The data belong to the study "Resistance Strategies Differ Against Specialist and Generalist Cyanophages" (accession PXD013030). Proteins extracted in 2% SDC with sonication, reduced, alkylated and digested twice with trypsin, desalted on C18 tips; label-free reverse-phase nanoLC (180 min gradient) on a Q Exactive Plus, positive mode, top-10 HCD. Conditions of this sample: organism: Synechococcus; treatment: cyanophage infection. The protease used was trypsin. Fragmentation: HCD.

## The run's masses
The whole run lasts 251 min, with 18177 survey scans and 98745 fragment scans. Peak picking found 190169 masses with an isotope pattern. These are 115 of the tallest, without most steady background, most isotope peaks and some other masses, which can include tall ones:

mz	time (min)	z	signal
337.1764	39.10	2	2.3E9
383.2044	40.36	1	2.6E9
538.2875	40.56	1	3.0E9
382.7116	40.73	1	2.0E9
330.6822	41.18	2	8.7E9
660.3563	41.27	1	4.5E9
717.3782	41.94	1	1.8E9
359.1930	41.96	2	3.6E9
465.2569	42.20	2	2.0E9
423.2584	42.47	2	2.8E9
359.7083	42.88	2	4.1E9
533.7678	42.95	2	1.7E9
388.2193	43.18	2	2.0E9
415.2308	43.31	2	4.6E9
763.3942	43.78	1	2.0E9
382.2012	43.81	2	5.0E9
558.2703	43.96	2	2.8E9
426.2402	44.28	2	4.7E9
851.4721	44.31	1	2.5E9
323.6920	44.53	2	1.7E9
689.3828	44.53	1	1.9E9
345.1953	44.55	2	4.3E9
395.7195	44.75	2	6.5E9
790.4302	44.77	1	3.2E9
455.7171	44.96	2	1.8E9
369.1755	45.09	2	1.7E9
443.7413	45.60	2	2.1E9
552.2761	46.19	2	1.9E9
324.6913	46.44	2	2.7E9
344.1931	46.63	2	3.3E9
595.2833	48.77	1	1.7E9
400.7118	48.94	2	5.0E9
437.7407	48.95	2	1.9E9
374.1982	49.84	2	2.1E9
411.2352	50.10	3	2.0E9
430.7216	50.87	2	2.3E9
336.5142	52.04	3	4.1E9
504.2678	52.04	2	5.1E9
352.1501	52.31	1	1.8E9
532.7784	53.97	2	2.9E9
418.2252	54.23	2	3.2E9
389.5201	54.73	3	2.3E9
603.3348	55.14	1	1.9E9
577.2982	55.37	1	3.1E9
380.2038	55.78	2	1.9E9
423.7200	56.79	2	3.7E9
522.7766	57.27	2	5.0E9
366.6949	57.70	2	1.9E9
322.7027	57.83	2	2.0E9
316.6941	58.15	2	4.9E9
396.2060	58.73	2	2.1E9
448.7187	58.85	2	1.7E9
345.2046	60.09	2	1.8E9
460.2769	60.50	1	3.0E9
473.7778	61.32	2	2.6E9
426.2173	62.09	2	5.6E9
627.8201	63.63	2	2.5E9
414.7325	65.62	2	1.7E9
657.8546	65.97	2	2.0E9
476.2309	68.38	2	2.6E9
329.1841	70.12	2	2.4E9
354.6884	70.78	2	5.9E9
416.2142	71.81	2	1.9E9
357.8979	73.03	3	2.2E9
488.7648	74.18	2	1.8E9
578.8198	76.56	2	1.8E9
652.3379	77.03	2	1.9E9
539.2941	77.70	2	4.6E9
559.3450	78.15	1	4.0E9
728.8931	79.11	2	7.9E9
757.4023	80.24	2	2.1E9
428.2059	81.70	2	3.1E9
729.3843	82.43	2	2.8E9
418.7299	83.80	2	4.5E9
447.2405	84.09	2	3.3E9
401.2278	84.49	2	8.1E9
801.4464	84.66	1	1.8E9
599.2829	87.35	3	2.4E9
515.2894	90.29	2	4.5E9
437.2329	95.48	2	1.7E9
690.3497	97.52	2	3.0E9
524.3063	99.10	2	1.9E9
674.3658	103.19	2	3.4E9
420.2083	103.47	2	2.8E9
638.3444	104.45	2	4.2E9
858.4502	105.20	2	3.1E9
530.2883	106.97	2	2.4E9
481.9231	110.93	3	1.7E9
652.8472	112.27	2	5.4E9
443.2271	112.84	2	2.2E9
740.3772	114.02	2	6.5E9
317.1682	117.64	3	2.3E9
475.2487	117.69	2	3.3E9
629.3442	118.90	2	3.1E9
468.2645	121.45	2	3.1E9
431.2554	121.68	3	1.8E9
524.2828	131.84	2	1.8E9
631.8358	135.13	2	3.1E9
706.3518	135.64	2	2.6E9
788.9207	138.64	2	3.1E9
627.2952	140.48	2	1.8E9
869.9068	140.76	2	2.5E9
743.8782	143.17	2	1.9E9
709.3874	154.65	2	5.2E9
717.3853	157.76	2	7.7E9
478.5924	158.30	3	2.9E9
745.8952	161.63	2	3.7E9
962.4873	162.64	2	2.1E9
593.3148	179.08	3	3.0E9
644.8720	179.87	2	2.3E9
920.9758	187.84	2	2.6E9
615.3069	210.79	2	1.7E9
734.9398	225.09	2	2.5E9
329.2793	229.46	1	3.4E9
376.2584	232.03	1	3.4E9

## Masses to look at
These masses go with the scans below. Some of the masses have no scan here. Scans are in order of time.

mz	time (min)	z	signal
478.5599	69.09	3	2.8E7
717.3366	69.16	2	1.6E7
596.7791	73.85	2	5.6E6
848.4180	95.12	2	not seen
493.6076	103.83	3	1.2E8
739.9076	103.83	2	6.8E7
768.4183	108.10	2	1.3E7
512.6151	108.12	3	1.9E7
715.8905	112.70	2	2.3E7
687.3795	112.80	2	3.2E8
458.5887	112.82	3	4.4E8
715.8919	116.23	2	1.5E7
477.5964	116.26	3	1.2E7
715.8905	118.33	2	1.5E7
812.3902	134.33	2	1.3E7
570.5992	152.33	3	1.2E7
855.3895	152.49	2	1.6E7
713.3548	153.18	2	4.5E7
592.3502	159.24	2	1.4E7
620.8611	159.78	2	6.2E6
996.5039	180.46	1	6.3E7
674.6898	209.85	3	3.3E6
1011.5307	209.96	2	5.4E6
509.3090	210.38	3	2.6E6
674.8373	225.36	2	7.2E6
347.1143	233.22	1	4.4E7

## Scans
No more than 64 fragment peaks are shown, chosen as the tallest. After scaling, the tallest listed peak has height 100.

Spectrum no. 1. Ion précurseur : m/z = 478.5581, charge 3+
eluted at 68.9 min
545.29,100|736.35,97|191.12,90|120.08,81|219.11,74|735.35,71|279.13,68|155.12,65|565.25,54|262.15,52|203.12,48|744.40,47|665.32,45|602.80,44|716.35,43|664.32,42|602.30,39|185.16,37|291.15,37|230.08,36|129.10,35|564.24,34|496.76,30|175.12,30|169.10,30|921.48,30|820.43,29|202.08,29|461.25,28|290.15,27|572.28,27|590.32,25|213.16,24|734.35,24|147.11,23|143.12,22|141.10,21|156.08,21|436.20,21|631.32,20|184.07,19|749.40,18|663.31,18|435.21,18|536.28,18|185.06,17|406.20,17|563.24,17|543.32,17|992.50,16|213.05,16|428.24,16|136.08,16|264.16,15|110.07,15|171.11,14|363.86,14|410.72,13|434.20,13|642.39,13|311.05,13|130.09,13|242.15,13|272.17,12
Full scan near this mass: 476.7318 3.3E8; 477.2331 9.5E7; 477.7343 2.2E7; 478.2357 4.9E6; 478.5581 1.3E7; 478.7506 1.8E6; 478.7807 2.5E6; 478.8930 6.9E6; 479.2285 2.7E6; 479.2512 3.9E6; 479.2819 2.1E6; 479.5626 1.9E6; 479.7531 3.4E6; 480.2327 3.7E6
What each peak is:
545.29	y10^2+
120.08	immonium F
602.80	y11^2+
230.08	b2
129.10	y1-H2O
496.76	y9^2+
921.48	y8
820.43	y7
202.08	a2
461.25	y8^2+
147.11	y1
749.40	y6
536.28	y10-H2O^2+
992.50	y9
213.05	b2-NH3
363.86	y10^3+
410.72	y7^2+
130.09	y1-NH3
Match: NDDPATASRPFDK [0.99]

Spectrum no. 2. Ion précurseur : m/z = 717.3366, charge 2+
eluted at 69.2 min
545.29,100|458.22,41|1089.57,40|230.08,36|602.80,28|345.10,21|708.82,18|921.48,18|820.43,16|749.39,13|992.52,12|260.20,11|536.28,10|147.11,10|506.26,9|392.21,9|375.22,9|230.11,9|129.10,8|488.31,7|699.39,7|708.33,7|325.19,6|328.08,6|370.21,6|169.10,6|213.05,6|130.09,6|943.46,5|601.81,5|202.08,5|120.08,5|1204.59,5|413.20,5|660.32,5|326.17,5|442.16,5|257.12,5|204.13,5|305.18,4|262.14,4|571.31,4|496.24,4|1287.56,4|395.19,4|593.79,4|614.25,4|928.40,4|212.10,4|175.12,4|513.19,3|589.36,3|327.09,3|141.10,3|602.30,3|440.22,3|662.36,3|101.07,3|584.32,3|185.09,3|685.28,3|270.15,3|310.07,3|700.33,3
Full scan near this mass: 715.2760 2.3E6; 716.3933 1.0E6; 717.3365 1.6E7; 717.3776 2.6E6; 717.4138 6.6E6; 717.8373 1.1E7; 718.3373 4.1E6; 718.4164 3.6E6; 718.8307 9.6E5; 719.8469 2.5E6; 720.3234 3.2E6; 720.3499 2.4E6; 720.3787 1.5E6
Same neutral mass as scan 1, at another charge and at about the same time. Shared peaks include scan 1's b2, y1, y6, y7, y8, y9, y10^2+ and y11^2+.
What each peak is:
545.29	y10^2+
1089.57	y10
230.08	b2
602.80	y11^2+
345.10	b3
708.82	precursor-NH3^2+
921.48	y8
820.43	y7
749.39	y6
992.52	y9
536.28	y10-H2O^2+
147.11	y1
506.26	y4
129.10	y1-H2O
708.33	precursor-H2O^2+
328.08	b3-NH3
169.10	internal PA
213.05	b2-NH3
130.09	y1-NH3
202.08	a2
120.08	immonium F
1204.59	y11
660.32	y12^2+
442.16	b4
262.14	y2
1287.56	b12
593.79	y11-H2O^2+
614.25	b6
928.40	b9
513.19	b5
327.09	b3-H2O
141.10	internal PA-CO
662.36	y5
584.32	internal PATASR
685.28	b7
270.15	internal PAT
Match: NDDPATASRPFDK [0.99]

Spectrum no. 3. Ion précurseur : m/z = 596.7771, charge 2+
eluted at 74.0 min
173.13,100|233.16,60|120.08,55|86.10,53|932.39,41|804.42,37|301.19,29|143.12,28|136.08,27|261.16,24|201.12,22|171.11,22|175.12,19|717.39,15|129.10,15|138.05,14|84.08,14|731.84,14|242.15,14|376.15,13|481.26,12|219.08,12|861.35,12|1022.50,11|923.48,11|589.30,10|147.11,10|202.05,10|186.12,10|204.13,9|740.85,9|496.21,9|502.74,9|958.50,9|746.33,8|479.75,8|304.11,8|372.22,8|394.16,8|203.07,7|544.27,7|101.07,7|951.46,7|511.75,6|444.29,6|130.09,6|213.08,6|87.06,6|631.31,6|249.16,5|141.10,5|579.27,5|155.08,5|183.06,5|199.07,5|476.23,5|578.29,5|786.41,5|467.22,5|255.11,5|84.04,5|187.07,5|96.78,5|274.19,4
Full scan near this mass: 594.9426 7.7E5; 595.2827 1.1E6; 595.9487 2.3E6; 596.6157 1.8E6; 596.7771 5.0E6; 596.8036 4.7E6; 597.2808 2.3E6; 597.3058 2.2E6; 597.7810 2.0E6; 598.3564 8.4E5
What each peak is:
233.16	a2
120.08	immonium F
86.10	immonium L/I
932.39	y10
301.19	y3
261.16	b2
129.10	y1-H2O
84.08	immonium K-NH3
861.35	y9
147.11	y1
186.12	y2-H2O
204.13	y2
746.33	y8
372.22	y4
544.27	y6
130.09	y1-NH3
Match: FLADSDGDAPGK [0.99]
Likely co-fragmented peptide: AVAM[Oxidation]SGTDGLVR, charge 2, m/z 596.80; its peaks: b2 171.11, y1 175.12, b3 242.15, y2 274.19, y4 444.29, y7 717.39, y8 804.42, y9 951.46, y10 1022.50

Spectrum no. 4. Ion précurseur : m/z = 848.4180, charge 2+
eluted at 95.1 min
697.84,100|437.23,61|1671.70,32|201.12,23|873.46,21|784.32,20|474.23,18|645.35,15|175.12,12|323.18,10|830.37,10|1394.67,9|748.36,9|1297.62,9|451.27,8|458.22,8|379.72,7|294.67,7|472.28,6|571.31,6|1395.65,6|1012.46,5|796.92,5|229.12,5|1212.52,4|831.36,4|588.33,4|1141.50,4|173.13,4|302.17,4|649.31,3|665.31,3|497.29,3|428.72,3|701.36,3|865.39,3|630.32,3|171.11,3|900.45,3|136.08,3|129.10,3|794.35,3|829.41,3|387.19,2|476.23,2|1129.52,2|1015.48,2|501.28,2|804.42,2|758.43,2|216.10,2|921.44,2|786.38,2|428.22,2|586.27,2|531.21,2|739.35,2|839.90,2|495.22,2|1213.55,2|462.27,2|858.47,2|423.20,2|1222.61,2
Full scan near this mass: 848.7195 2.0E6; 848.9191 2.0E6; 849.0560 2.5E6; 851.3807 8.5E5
What each peak is:
697.84	y14^2+
201.12	b2
474.23	y4
175.12	y1
1394.67	y14
748.36	y15^2+
1297.62	y13
173.13	a2
302.17	b3
649.31	y13^2+
701.36	y7
630.32	y6
900.45	y9
829.41	y8
1129.52	y11
1015.48	y10
739.35	y15-H2O^2+
839.90	precursor-NH3^2+
495.22	internal PPAND
1222.61	b13
Match: SLTPPANDAQAGVPSDR [0.99]

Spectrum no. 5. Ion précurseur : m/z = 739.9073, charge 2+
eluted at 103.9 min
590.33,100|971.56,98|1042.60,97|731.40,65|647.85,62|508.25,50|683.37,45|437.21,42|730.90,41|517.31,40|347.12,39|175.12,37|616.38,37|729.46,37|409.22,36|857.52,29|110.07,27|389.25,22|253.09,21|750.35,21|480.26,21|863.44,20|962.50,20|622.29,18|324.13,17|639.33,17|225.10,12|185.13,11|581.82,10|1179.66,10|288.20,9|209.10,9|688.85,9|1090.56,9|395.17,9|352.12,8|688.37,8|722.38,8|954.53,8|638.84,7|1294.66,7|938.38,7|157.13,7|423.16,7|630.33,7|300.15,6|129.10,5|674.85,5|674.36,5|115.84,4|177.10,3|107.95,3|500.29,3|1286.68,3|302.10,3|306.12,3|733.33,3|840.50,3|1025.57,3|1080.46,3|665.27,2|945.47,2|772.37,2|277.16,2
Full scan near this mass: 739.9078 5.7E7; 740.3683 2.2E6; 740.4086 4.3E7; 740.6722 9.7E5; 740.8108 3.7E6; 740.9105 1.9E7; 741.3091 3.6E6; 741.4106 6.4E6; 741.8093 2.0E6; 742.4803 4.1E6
What each peak is:
590.33	y10^2+
971.56	y8
1042.60	y9
731.40	precursor-NH3^2+
647.85	y11^2+
508.25	b5
683.37	y12^2+
437.21	b4
730.90	precursor-H2O^2+
517.31	y4
175.12	y1
616.38	y5
729.46	y6
409.22	a4
857.52	y7
110.07	immonium H
389.25	y3
253.09	internal DH
750.35	b7
480.26	a5
863.44	b8
962.50	b9
622.29	b6
324.13	internal ADH
639.33	y11-NH3^2+
225.10	internal DH-CO
185.13	b2
581.82	y10-NH3^2+
1179.66	y10
288.20	y2
209.10	internal HA
1090.56	b10
395.17	internal ADHA
954.53	y8-NH3
638.84	y11-H2O^2+
157.13	a2
300.15	b3
674.85	y12-NH3^2+
674.36	y12-H2O^2+
500.29	y4-NH3
1286.68	b12-H2O
733.33	b7-NH3
840.50	y7-NH3
1025.57	y9-NH3
945.47	b9-NH3
Match: IADHANQLVQTIR [0.99]

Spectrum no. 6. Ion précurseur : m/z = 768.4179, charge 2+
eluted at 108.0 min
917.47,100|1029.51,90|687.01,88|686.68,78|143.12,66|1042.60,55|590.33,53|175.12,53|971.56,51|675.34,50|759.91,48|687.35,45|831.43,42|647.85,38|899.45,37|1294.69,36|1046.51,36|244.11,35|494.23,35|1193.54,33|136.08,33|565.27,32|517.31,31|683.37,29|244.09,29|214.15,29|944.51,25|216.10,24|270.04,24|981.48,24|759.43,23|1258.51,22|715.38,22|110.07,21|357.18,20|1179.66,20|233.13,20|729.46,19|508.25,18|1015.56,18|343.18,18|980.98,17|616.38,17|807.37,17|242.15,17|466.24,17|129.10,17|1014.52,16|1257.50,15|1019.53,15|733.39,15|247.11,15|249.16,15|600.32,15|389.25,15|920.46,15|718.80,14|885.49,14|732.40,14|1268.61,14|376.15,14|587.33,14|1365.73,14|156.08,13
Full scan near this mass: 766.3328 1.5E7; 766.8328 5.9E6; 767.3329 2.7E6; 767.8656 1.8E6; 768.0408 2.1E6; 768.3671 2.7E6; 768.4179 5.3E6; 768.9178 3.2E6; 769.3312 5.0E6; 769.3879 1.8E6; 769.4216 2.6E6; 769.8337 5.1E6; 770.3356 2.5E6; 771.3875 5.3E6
Compared with scan 5, this peptide measures about 57.02 Da heavier. The peaks in common include scan 5's y5, y6, y8, y9, y10, y10^2+, y11^2+ and y12^2+. Shifted by that mass: scan 5's b2 to 242.15, b3 to 357.18, b4 to 494.23, b5 to 565.27, b7 to 807.37.
What each peak is:
143.12	a1
1042.60	y9
590.33	y10^2+
175.12	y1
971.56	y8
759.91	precursor-NH3^2+
647.85	y11^2+
1294.69	y11
494.23	b4
565.27	b5
517.31	y4
683.37	y12^2+
214.15	a2
110.07	immonium H
357.18	b3
1179.66	y10
729.46	y6
616.38	y5
807.37	b7
242.15	b2
466.24	a4
1019.53	b9
389.25	y3
920.46	b8
1365.73	y12
Match: [Carbamidomethyl]-IADHANQLVQTIR [0.80]

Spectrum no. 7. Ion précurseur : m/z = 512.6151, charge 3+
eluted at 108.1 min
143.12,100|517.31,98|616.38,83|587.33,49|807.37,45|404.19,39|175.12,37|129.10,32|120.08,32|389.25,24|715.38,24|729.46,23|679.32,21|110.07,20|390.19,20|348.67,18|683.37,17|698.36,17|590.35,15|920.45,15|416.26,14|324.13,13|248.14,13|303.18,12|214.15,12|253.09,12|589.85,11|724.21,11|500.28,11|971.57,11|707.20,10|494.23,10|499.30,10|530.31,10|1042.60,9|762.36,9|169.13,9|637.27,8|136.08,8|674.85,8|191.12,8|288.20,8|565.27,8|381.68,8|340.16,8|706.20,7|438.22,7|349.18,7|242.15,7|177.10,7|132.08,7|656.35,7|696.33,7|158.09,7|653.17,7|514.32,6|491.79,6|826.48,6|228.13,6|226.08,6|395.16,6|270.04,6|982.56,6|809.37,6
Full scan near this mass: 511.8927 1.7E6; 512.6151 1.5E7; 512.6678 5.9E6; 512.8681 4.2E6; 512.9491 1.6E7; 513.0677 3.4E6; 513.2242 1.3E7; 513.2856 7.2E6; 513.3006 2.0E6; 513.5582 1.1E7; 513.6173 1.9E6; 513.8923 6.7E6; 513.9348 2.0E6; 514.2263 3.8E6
Compared with scan 5, the neutral mass is about 57.02 Da heavier. Shared peaks include that scan's y2, y3, y4, y5, y6, y8, y9 and y12^2+. Shifted by that mass: scan 5's b2 to 242.15, b4 to 494.23, b5 to 565.27, b6 to 679.32, b7 to 807.37.
What each peak is:
143.12	a1
517.31	y4
616.38	y5
807.37	b7
404.19	b7^2+
175.12	y1
389.25	y3
729.46	y6
679.32	b6
110.07	immonium H
683.37	y12^2+
920.45	b8
324.13	internal ADH
214.15	a2
253.09	internal DH
500.28	y4-NH3
971.57	y8
494.23	b4
499.30	y4-H2O
1042.60	y9
674.85	y12-NH3^2+
288.20	y2
565.27	b5
340.16	b6^2+
242.15	b2
158.09	y1-NH3
228.13	internal VQ
395.16	internal ADHA
Match: [Carbamidomethyl]-IADHANQLVQTIR [0.85]

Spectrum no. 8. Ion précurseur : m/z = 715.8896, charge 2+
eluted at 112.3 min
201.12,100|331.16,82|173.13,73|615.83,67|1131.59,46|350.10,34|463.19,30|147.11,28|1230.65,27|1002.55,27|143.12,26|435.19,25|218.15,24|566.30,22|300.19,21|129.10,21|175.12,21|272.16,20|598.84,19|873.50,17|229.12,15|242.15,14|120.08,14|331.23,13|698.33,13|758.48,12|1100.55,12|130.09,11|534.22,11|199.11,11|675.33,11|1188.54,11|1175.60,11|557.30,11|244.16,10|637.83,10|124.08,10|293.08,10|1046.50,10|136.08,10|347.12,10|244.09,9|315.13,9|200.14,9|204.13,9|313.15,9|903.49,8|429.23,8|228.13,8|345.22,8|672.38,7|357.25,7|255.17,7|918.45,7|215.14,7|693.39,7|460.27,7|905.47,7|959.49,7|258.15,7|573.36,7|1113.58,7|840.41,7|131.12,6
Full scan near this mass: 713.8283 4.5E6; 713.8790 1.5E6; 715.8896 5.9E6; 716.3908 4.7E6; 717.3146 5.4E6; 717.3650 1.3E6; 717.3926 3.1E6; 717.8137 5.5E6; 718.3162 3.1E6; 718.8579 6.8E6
What each peak is:
201.12	b2
173.13	a2
615.83	y10^2+
1131.59	y9
147.11	y1
1230.65	y10
1002.55	y8
218.15	y2
566.30	y9^2+
300.19	b3
129.10	y1-H2O
873.50	y7
229.12	internal VE
331.23	y3
758.48	y6
1100.55	b9
130.09	y1-NH3
557.30	y9-H2O^2+
200.14	y2-H2O
429.23	b4
460.27	y4
573.36	y5
1113.58	y9-H2O
840.41	b7-H2O
Match: SLVEEDK[Carbamidomethyl]LELAK [0.70]

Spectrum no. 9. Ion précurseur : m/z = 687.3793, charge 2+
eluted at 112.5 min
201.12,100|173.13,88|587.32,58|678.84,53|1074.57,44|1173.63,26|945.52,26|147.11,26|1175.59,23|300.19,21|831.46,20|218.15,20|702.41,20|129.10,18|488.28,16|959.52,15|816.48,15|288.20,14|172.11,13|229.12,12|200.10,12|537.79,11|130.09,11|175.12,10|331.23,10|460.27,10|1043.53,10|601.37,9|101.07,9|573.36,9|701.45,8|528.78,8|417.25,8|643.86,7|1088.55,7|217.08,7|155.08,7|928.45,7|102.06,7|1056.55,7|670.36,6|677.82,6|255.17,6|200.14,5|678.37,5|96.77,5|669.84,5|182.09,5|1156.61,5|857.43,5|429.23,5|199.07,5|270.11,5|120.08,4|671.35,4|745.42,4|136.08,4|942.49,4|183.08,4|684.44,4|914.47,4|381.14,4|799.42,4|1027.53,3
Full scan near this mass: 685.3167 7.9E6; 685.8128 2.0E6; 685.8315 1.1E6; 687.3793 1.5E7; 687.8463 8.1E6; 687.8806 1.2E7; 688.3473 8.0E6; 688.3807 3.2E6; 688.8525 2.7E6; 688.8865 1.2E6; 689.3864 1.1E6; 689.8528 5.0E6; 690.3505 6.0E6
What each peak is:
201.12	b2
173.13	a2
587.32	y10^2+
1074.57	y9
1173.63	y10
945.52	y8
147.11	y1
300.19	b3
218.15	y2
129.10	y1-H2O
816.48	y7
229.12	internal VE
537.79	y9^2+
130.09	y1-NH3
331.23	y3
460.27	y4
1043.53	b9
573.36	y5
701.45	y6
528.78	y9-H2O^2+
643.86	y11^2+
102.06	immonium E
1056.55	y9-H2O
200.14	y2-H2O
678.37	precursor-H2O^2+
1156.61	b10
429.23	b4
Match: SLVEEDKLELAK [0.99]
Likely co-fragmented peptide: QASEQETLAELR, charge 2, m/z 687.85; its peaks: y1 175.12, b2 200.10, y2 288.20, y3 417.25, y4 488.28, y5 601.37, y6 702.41, y7 831.46, y8 959.52, y9 1088.55, y10 1175.59

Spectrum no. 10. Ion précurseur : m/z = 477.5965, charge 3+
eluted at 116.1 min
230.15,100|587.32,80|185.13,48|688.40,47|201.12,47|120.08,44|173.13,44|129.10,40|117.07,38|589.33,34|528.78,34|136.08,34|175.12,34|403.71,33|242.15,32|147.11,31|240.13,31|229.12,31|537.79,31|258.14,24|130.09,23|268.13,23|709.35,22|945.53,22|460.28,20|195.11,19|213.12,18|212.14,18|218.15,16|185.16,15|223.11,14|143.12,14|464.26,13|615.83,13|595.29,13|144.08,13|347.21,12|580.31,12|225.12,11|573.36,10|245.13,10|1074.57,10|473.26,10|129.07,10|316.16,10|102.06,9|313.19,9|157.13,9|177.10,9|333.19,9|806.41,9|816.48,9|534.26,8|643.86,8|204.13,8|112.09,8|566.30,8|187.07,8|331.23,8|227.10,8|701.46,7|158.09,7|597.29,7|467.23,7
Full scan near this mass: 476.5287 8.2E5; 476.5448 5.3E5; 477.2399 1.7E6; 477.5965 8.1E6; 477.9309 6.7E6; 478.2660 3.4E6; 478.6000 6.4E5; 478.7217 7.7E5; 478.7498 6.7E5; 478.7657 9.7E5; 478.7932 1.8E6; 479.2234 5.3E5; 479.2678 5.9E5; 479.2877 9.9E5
What each peak is: no assignments
Match: no confident match

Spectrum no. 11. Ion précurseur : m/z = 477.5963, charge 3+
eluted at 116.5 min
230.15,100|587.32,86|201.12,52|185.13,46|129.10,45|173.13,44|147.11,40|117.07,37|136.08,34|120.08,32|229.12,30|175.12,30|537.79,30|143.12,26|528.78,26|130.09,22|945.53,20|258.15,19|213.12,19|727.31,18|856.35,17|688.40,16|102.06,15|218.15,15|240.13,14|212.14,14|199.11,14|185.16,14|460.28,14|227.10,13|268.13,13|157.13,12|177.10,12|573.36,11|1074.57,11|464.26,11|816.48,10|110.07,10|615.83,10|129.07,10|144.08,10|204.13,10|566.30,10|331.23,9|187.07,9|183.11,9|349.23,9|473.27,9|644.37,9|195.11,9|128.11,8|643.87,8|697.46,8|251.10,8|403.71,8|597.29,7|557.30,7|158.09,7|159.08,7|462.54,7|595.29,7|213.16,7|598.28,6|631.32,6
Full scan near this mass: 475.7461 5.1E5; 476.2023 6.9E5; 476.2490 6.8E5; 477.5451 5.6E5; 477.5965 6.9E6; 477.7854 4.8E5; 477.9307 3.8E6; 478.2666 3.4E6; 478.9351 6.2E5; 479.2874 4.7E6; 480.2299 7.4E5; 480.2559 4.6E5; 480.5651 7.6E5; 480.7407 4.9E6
Relative to scan 9, this peptide measures about 57.02 Da heavier. Recurring here: that scan's y4, y5, y7, y8, y9, y9^2+, y10^2+ and y11^2+. Shifted by that mass: scan 9's b2 to 258.15.
What each peak is:
230.15	a2
587.32	y10^2+
201.12	y2-NH3
185.13	internal LA
129.10	y1-H2O
147.11	y1
117.07	a1
229.12	internal VE
537.79	y9^2+
528.78	y9-H2O^2+
130.09	y1-NH3
945.53	y8
258.15	b2
102.06	immonium E
218.15	y2
240.13	b2-H2O
185.16	internal LV-CO
460.28	y4
157.13	internal LA-CO
573.36	y5
1074.57	y9
464.26	y8-H2O^2+
816.48	y7
331.23	y3
473.27	y8^2+
644.37	y11^2+ isotope
643.87	y11^2+
597.29	b5-H2O
213.16	internal LV
Match: [Carbamidomethyl]-SLVEEDKLELAK [0.85]

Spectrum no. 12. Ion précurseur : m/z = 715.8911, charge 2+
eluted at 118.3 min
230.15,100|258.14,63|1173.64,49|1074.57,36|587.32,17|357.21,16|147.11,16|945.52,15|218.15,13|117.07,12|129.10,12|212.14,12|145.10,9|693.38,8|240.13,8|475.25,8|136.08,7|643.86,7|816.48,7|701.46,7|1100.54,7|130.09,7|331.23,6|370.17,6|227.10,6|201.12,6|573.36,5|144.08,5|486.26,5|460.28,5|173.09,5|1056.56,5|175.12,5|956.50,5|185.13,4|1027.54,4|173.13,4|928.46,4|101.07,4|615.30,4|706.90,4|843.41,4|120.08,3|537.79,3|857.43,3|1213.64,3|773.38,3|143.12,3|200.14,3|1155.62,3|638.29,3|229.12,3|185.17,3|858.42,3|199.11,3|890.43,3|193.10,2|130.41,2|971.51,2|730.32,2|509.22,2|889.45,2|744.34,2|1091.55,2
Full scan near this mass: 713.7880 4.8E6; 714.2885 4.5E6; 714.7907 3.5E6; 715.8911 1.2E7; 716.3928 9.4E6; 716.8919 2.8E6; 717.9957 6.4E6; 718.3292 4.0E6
The same neutral mass as scan 11, at another charge, but 2 min later. The peaks in common include that scan's y4, y5, y7, y8, y9, y9^2+, y10^2+ and y11^2+.
What each peak is:
230.15	a2
258.14	b2
1173.64	y10
1074.57	y9
587.32	y10^2+
357.21	b3
147.11	y1
945.52	y8
218.15	y2
117.07	a1
129.10	y1-H2O
240.13	b2-H2O
643.86	y11^2+
816.48	y7
701.46	y6
1100.54	b9
130.09	y1-NH3
331.23	y3
201.12	y2-NH3
573.36	y5
486.26	b4
460.28	y4
1056.56	y9-H2O
185.13	internal LA
615.30	b5
537.79	y9^2+
200.14	y2-H2O
1155.62	y10-H2O
229.12	internal VE
858.42	b7
971.51	b8
Match: [Carbamidomethyl]-SLVEEDKLELAK [0.80]

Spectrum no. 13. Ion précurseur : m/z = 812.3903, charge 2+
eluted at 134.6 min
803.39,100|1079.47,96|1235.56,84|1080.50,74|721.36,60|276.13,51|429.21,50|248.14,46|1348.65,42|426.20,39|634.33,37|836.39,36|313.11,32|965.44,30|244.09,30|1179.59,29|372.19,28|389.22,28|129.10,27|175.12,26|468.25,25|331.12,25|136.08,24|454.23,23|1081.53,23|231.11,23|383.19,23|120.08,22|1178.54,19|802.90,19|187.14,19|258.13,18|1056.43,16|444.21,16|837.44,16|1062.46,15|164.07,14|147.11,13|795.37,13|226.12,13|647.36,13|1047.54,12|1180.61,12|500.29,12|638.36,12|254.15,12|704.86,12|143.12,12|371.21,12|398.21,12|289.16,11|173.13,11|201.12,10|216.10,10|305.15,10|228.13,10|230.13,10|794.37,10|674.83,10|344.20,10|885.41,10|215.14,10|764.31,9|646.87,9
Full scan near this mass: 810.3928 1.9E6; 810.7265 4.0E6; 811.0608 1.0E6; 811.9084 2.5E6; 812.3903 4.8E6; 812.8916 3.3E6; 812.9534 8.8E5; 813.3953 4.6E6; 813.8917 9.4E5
What each peak is:
803.39	precursor-H2O^2+
1079.47	y9
1235.56	y11
721.36	y6
276.13	b2
429.21	b4-NH3
248.14	a2
1348.65	y12
634.33	y5
836.39	y7
244.09	internal NE
372.19	b3-NH3
389.22	b3
175.12	y1
120.08	immonium F
1178.54	y10
258.13	b2-H2O
1062.46	y9-NH3
371.21	b3-H2O
289.16	y2
216.10	internal NE-CO
674.83	y12^2+
885.41	b8-H2O
Match: QFIGVNEDSPTFNR [0.99]

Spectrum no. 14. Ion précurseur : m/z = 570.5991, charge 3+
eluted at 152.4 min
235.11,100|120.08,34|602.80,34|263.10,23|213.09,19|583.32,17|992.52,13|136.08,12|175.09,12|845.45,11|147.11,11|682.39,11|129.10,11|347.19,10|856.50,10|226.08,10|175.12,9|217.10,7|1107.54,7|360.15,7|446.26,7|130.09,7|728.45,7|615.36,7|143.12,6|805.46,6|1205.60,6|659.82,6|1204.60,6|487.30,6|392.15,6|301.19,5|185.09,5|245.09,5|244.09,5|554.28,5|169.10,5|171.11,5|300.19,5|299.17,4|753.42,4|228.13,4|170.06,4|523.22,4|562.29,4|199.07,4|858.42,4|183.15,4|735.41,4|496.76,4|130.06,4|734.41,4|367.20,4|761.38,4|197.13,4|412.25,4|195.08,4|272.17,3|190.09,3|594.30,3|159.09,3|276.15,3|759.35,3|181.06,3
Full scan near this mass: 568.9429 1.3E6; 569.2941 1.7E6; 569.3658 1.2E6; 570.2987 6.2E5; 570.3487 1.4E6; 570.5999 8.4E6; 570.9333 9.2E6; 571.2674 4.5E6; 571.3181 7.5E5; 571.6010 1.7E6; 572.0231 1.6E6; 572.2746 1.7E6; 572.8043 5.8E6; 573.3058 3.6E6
What each peak is:
235.11	a2
120.08	immonium F
602.80	y10^2+
263.10	b2
213.09	internal PD
583.32	y5
992.52	y8
136.08	immonium Y
845.45	y7
147.11	y1
682.39	y6
129.10	y1-H2O
347.19	y3
226.08	internal EN-H2O
1107.54	y9
360.15	internal PDF
446.26	y4
130.09	y1-NH3
143.12	internal VA-CO
1205.60	y10 isotope
659.82	y11^2+
1204.60	y10
392.15	b3
185.09	internal PD-CO
245.09	b2-H2O
244.09	internal EN
554.28	y9^2+
171.11	internal VA
523.22	internal PDFY
496.76	y8^2+
276.15	y2
759.35	internal PDFYVH
Match: DFENPDFYVHVAEK [0.99]

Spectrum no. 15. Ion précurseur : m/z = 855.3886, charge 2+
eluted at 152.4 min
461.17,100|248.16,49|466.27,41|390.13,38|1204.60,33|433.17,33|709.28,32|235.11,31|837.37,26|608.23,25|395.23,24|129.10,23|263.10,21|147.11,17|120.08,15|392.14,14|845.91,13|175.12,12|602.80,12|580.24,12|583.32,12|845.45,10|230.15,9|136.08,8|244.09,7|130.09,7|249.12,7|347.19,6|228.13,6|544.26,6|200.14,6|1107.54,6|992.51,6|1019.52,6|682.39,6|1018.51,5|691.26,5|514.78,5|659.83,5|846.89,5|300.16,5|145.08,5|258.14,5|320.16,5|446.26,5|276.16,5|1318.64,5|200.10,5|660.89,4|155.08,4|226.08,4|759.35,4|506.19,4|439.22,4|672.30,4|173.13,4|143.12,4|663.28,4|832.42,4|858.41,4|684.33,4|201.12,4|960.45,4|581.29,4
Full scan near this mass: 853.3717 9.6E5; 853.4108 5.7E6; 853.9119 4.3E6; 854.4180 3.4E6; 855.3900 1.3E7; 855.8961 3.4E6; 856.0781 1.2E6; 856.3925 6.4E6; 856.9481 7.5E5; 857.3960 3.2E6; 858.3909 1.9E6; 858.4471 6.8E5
Same neutral mass as scan 14, at another charge and at about the same time. Recurring here: scan 14's y5, y6, y7, y8, y9, y10, y10^2+ and y11^2+.
What each peak is:
1204.60	y10
235.11	a2
129.10	y1-H2O
263.10	b2
147.11	y1
120.08	immonium F
392.14	b3
602.80	y10^2+
583.32	y5
845.45	y7
136.08	immonium Y
130.09	y1-NH3
347.19	y3
1107.54	y9
992.51	y8
682.39	y6
659.83	y11^2+
300.16	internal VAE
258.14	y2-H2O
446.26	y4
276.16	y2
1318.64	y11
759.35	internal PDFYVH
506.19	b4
Match: DFENPDFYVHVAEK [0.90]

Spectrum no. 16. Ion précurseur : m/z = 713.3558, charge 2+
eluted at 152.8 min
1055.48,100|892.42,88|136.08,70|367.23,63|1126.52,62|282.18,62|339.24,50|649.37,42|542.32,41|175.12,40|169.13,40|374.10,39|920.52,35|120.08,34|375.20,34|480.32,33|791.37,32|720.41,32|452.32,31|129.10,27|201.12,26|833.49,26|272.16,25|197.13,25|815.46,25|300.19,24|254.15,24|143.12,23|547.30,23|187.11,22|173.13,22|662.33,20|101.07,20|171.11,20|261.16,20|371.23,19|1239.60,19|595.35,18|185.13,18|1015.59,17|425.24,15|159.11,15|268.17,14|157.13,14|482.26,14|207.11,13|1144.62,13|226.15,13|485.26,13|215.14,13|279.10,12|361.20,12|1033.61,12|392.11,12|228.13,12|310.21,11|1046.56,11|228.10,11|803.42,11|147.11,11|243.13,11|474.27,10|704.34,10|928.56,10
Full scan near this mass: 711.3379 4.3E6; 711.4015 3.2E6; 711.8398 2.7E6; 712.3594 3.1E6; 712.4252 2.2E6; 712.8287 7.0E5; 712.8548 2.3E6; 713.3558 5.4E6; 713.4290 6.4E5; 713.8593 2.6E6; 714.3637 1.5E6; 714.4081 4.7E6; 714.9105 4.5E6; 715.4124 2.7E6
What each peak is:
1055.48	y8
892.42	y7
136.08	immonium Y
1126.52	y9
282.18	b3-H2O
175.12	y1
791.37	y6
272.16	internal SLA
300.19	b3
254.15	internal SLA-H2O
547.30	y4
187.11	b2
662.33	y5
371.23	b4
1239.60	y10
159.11	a2
361.20	y2
704.34	precursor-H2O^2+
Match: VSLAYTEDSVWR [0.99]

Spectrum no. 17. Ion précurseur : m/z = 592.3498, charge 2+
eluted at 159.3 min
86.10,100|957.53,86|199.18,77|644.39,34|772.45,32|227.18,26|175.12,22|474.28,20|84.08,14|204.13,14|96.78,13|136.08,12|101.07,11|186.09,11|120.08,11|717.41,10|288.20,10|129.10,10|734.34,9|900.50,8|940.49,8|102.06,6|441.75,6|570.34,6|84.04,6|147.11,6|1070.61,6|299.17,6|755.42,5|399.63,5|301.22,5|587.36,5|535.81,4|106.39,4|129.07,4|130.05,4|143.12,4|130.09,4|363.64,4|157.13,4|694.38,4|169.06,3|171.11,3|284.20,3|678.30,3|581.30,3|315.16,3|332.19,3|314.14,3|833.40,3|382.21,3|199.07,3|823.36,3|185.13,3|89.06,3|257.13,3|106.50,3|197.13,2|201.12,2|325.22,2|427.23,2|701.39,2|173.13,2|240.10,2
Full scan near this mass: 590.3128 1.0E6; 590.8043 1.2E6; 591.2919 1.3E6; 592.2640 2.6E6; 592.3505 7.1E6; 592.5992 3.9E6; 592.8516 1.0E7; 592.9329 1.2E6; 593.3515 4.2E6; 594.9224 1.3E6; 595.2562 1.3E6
What each peak is:
86.10	immonium L/I
957.53	y8
199.18	a2
644.39	y5
772.45	y6
227.18	b2
175.12	y1
474.28	y3
101.07	immonium Q
186.09	internal GQ
288.20	y2
900.50	y7
940.49	y8-NH3
570.34	y4-NH3
84.04	immonium Q-NH3
1070.61	y9
299.17	internal LGQ
755.42	y6-NH3
587.36	y4
535.81	y9^2+
143.12	internal LG-CO
171.11	internal LG
284.20	b3
314.14	internal GQQ
257.13	internal QQ
427.23	internal LGQQ
Match: LLGQQGLWIR [0.99]

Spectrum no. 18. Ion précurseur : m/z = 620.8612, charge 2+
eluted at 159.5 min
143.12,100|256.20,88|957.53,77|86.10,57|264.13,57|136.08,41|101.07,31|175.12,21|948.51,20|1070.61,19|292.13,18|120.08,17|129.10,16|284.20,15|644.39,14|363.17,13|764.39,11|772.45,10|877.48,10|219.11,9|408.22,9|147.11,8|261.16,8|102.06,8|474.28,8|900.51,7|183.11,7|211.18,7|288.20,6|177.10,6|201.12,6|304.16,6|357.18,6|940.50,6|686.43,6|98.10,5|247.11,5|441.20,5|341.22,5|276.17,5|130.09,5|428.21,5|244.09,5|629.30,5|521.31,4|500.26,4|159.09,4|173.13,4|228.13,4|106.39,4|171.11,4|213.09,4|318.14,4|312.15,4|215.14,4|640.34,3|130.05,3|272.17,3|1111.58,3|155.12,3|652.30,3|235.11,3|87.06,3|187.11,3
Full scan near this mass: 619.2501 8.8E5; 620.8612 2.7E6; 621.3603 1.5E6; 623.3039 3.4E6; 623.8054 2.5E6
Relative to scan 17, this peptide measures about 57.02 Da heavier. Shared peaks include scan 17's y1, y2, y3, y5, y6, y7, y8 and y9. Shifted by that mass: that scan's b2 to 284.20, b3 to 341.22.
What each peak is:
143.12	a1
256.20	a2
957.53	y8
86.10	immonium L/I
101.07	immonium Q
175.12	y1
1070.61	y9
284.20	b2
644.39	y5
772.45	y6
474.28	y3
900.51	y7
288.20	y2
940.50	y8-NH3
341.22	b3
159.09	immonium W
171.11	b1
Match: [Carbamidomethyl]-LLGQQGLWIR [0.85]

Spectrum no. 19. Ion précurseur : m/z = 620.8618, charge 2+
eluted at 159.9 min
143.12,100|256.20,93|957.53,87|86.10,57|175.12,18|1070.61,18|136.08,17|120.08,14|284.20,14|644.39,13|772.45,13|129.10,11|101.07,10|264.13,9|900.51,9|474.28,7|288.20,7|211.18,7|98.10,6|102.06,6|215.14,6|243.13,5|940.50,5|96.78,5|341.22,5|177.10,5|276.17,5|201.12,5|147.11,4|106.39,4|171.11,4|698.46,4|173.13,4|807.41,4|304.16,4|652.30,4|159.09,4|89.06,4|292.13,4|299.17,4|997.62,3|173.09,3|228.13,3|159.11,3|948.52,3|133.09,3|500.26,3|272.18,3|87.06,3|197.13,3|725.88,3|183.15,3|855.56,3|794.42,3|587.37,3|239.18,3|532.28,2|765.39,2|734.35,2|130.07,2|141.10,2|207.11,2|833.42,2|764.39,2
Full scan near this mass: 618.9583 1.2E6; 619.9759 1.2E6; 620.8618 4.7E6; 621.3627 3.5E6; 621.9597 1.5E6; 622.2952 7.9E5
The same precursor as scan 18 and at about the same time. Recurring here: that scan's y1, y2, y3, y5, y6, y7, y8 and y9.
What each peak is:
143.12	a1
256.20	a2
957.53	y8
86.10	immonium L/I
175.12	y1
1070.61	y9
284.20	b2
644.39	y5
772.45	y6
101.07	immonium Q
900.51	y7
474.28	y3
288.20	y2
940.50	y8-NH3
341.22	b3
171.11	b1
159.09	immonium W
299.17	internal LGQ
587.37	y4
Match: [Carbamidomethyl]-LLGQQGLWIR [0.85]

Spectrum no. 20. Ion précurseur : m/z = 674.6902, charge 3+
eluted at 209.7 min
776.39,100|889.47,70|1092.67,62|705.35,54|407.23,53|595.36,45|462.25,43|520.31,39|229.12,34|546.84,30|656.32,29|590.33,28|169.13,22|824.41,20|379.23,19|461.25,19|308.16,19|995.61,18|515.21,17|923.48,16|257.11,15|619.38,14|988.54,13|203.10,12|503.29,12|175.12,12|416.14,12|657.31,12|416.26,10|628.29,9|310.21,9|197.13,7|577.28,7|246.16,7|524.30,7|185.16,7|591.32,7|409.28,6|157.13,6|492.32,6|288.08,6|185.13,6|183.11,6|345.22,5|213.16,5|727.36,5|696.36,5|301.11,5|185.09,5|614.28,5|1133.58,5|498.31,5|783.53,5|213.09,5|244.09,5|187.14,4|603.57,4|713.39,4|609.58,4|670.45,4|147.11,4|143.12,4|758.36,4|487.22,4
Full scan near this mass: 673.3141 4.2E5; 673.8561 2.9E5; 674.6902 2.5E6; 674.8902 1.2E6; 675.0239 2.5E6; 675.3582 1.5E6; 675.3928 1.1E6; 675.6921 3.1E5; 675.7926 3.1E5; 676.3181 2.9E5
What each peak is:
776.39	y8
889.47	y9
705.35	y7
407.23	b4
520.31	b5
590.33	y6
169.13	internal VP-CO
379.23	a4
308.16	b3
619.38	b6
988.54	y10
503.29	y5
175.12	y1
416.14	internal DGDQ
416.26	y4
310.21	internal PVL
197.13	internal VP
246.16	y2
524.30	internal PVLVD
185.16	internal VL-CO
409.28	internal VPVL
157.13	internal IA-CO
492.32	a5
288.08	internal DGD
185.13	internal IA
183.11	a2
345.22	y3
213.16	internal VL
301.11	internal GDQ
1133.58	b11
244.09	internal DQ
Match: [Gln->pyro-Glu]-QVPVLVDGDQVIADSSAVAR [0.99]

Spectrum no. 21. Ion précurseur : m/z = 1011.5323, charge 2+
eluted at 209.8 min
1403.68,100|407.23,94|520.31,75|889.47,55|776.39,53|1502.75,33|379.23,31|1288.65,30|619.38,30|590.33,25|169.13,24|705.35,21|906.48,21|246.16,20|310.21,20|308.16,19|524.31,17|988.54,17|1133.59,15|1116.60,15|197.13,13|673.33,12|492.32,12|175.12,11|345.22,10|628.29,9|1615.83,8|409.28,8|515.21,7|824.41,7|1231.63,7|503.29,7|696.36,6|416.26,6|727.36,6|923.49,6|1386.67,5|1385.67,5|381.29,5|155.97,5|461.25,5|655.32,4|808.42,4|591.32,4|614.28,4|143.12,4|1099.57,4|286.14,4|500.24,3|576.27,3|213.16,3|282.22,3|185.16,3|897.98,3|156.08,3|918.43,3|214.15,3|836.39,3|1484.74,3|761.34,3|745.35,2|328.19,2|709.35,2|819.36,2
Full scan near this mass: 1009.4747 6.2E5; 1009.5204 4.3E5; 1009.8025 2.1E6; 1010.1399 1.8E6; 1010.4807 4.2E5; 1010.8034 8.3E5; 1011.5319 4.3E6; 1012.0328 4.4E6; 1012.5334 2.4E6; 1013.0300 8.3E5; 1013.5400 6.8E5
The same neutral mass as scan 20, in a different charge state and at about the same time. Shared peaks include that scan's y3, y4, y5, y6, y7, y8, y9 and y10.
What each peak is:
1403.68	y14
407.23	b4
520.31	b5
889.47	y9
776.39	y8
1502.75	y15
379.23	a4
1288.65	y13
619.38	b6
590.33	y6
169.13	internal VP-CO
705.35	y7
906.48	y18^2+
246.16	y2
310.21	internal PVL
308.16	b3
524.31	internal PVLVD
988.54	y10
1133.59	b11
1116.60	y11
197.13	internal VP
492.32	a5
175.12	y1
345.22	y3
1615.83	y16
409.28	internal VPVL
1231.63	y12
503.29	y5
416.26	y4
1386.67	y14-H2O isotope
1385.67	y14-H2O
808.42	y16^2+
1099.57	y11-NH3
213.16	internal VL
185.16	internal VL-CO
1484.74	y15-H2O
Match: [Gln->pyro-Glu]-QVPVLVDGDQVIADSSAVAR [0.99]

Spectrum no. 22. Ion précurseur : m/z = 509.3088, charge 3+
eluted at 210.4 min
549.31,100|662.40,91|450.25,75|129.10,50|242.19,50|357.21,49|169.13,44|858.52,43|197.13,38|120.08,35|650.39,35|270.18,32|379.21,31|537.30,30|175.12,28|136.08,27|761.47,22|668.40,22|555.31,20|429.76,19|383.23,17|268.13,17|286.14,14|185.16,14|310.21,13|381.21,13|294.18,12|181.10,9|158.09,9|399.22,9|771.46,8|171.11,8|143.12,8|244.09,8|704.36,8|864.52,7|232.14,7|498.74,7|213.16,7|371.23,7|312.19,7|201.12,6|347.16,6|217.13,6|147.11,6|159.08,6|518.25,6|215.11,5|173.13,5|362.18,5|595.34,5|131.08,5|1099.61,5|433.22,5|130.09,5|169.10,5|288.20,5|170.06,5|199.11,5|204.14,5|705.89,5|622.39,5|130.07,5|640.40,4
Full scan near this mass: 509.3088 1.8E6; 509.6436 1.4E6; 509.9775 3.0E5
What each peak is:
549.31	y5
662.40	y6
450.25	y4
129.10	a1
242.19	a2
357.21	b3
169.13	internal PV-CO
858.52	y8
197.13	internal PV
120.08	immonium F
650.39	b6-H2O
270.18	b2
379.21	y3
537.30	b5-H2O
175.12	y1
761.47	y7
668.40	b6
555.31	b5
429.76	y8^2+
268.13	internal SPT-H2O
286.14	internal SPT
185.16	internal VI-CO
310.21	internal LPV
294.18	internal PTL-H2O
181.10	internal PT-H2O
158.09	y1-NH3
399.22	internal ISPT
171.11	internal VA
143.12	internal VA-CO
864.52	b8
232.14	y2
213.16	internal VI
312.19	internal PTL
201.12	internal IS
215.11	y2-NH3
173.13	internal IS-CO
362.18	y3-NH3
433.22	y4-NH3
199.11	internal PT
640.40	a6
Match: [Carbamidomethyl]-VISPTLPVIVAFGR [0.65]

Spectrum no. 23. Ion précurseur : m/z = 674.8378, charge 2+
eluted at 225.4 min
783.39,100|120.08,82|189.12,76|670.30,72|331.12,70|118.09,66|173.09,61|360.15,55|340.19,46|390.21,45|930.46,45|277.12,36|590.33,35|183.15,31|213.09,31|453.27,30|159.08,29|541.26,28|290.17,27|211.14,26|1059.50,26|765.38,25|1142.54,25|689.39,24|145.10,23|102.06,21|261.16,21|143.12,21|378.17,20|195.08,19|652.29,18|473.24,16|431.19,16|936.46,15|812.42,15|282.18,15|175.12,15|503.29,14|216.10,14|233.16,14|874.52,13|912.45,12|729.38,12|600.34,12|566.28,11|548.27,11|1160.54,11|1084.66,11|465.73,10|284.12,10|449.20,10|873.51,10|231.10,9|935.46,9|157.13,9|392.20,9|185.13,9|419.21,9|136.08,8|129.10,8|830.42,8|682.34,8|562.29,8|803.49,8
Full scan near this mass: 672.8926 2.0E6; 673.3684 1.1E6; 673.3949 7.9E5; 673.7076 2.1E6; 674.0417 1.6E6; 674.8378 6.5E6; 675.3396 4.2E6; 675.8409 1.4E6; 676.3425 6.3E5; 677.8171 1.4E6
What each peak is:
783.39	b8
120.08	immonium F
189.12	y2
670.30	b7
331.12	b4
118.09	y1
173.09	internal TA
360.15	internal FET-H2O
340.19	internal PLE
930.46	b9
277.12	internal FE
183.15	internal PL-CO
213.09	internal DP
453.27	internal PLEL
159.08	b2
541.26	b6
290.17	y3
211.14	internal PL
1059.50	b10
765.38	b8-H2O
1142.54	b11-H2O
145.10	internal TA-CO
102.06	immonium E
261.16	internal LF
378.17	internal FET
652.29	b7-H2O
216.10	b3
233.16	internal LF-CO
912.45	b9-H2O
729.38	internal PLELFE
600.34	internal PLELF
566.28	y5
548.27	y5-H2O
1160.54	b11
449.20	internal FETA
231.10	internal ET
419.21	y4
Match: TGGDPLELFETAV [0.99]

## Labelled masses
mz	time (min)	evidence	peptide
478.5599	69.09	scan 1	NDDPATASRPFDK
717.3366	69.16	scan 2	NDDPATASRPFDK
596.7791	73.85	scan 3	FLADSDGDAPGK
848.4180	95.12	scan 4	SLTPPANDAQAGVPSDR
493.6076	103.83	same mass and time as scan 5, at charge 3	IADHANQLVQTIR
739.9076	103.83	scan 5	IADHANQLVQTIR
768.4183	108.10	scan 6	[Carbamidomethyl]-IADHANQLVQTIR (uncertain)
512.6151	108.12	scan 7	[Carbamidomethyl]-IADHANQLVQTIR
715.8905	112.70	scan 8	SLVEEDK[Carbamidomethyl]LELAK (uncertain)
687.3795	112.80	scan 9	SLVEEDKLELAK
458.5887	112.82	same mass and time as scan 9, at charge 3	SLVEEDKLELAK
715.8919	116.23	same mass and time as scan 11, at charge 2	[Carbamidomethyl]-SLVEEDKLELAK
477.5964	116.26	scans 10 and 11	[Carbamidomethyl]-SLVEEDKLELAK
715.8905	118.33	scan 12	[Carbamidomethyl]-SLVEEDKLELAK (uncertain)
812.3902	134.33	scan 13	QFIGVNEDSPTFNR
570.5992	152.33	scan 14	DFENPDFYVHVAEK
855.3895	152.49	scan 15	DFENPDFYVHVAEK
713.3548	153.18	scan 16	VSLAYTEDSVWR
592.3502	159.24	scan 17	LLGQQGLWIR
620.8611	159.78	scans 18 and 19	[Carbamidomethyl]-LLGQQGLWIR
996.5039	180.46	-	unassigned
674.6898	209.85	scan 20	[Gln->pyro-Glu]-QVPVLVDGDQVIADSSAVAR
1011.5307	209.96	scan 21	[Gln->pyro-Glu]-QVPVLVDGDQVIADSSAVAR
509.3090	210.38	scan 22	[Carbamidomethyl]-VISPTLPVIVAFGR (uncertain)
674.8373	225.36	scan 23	TGGDPLELFETAV
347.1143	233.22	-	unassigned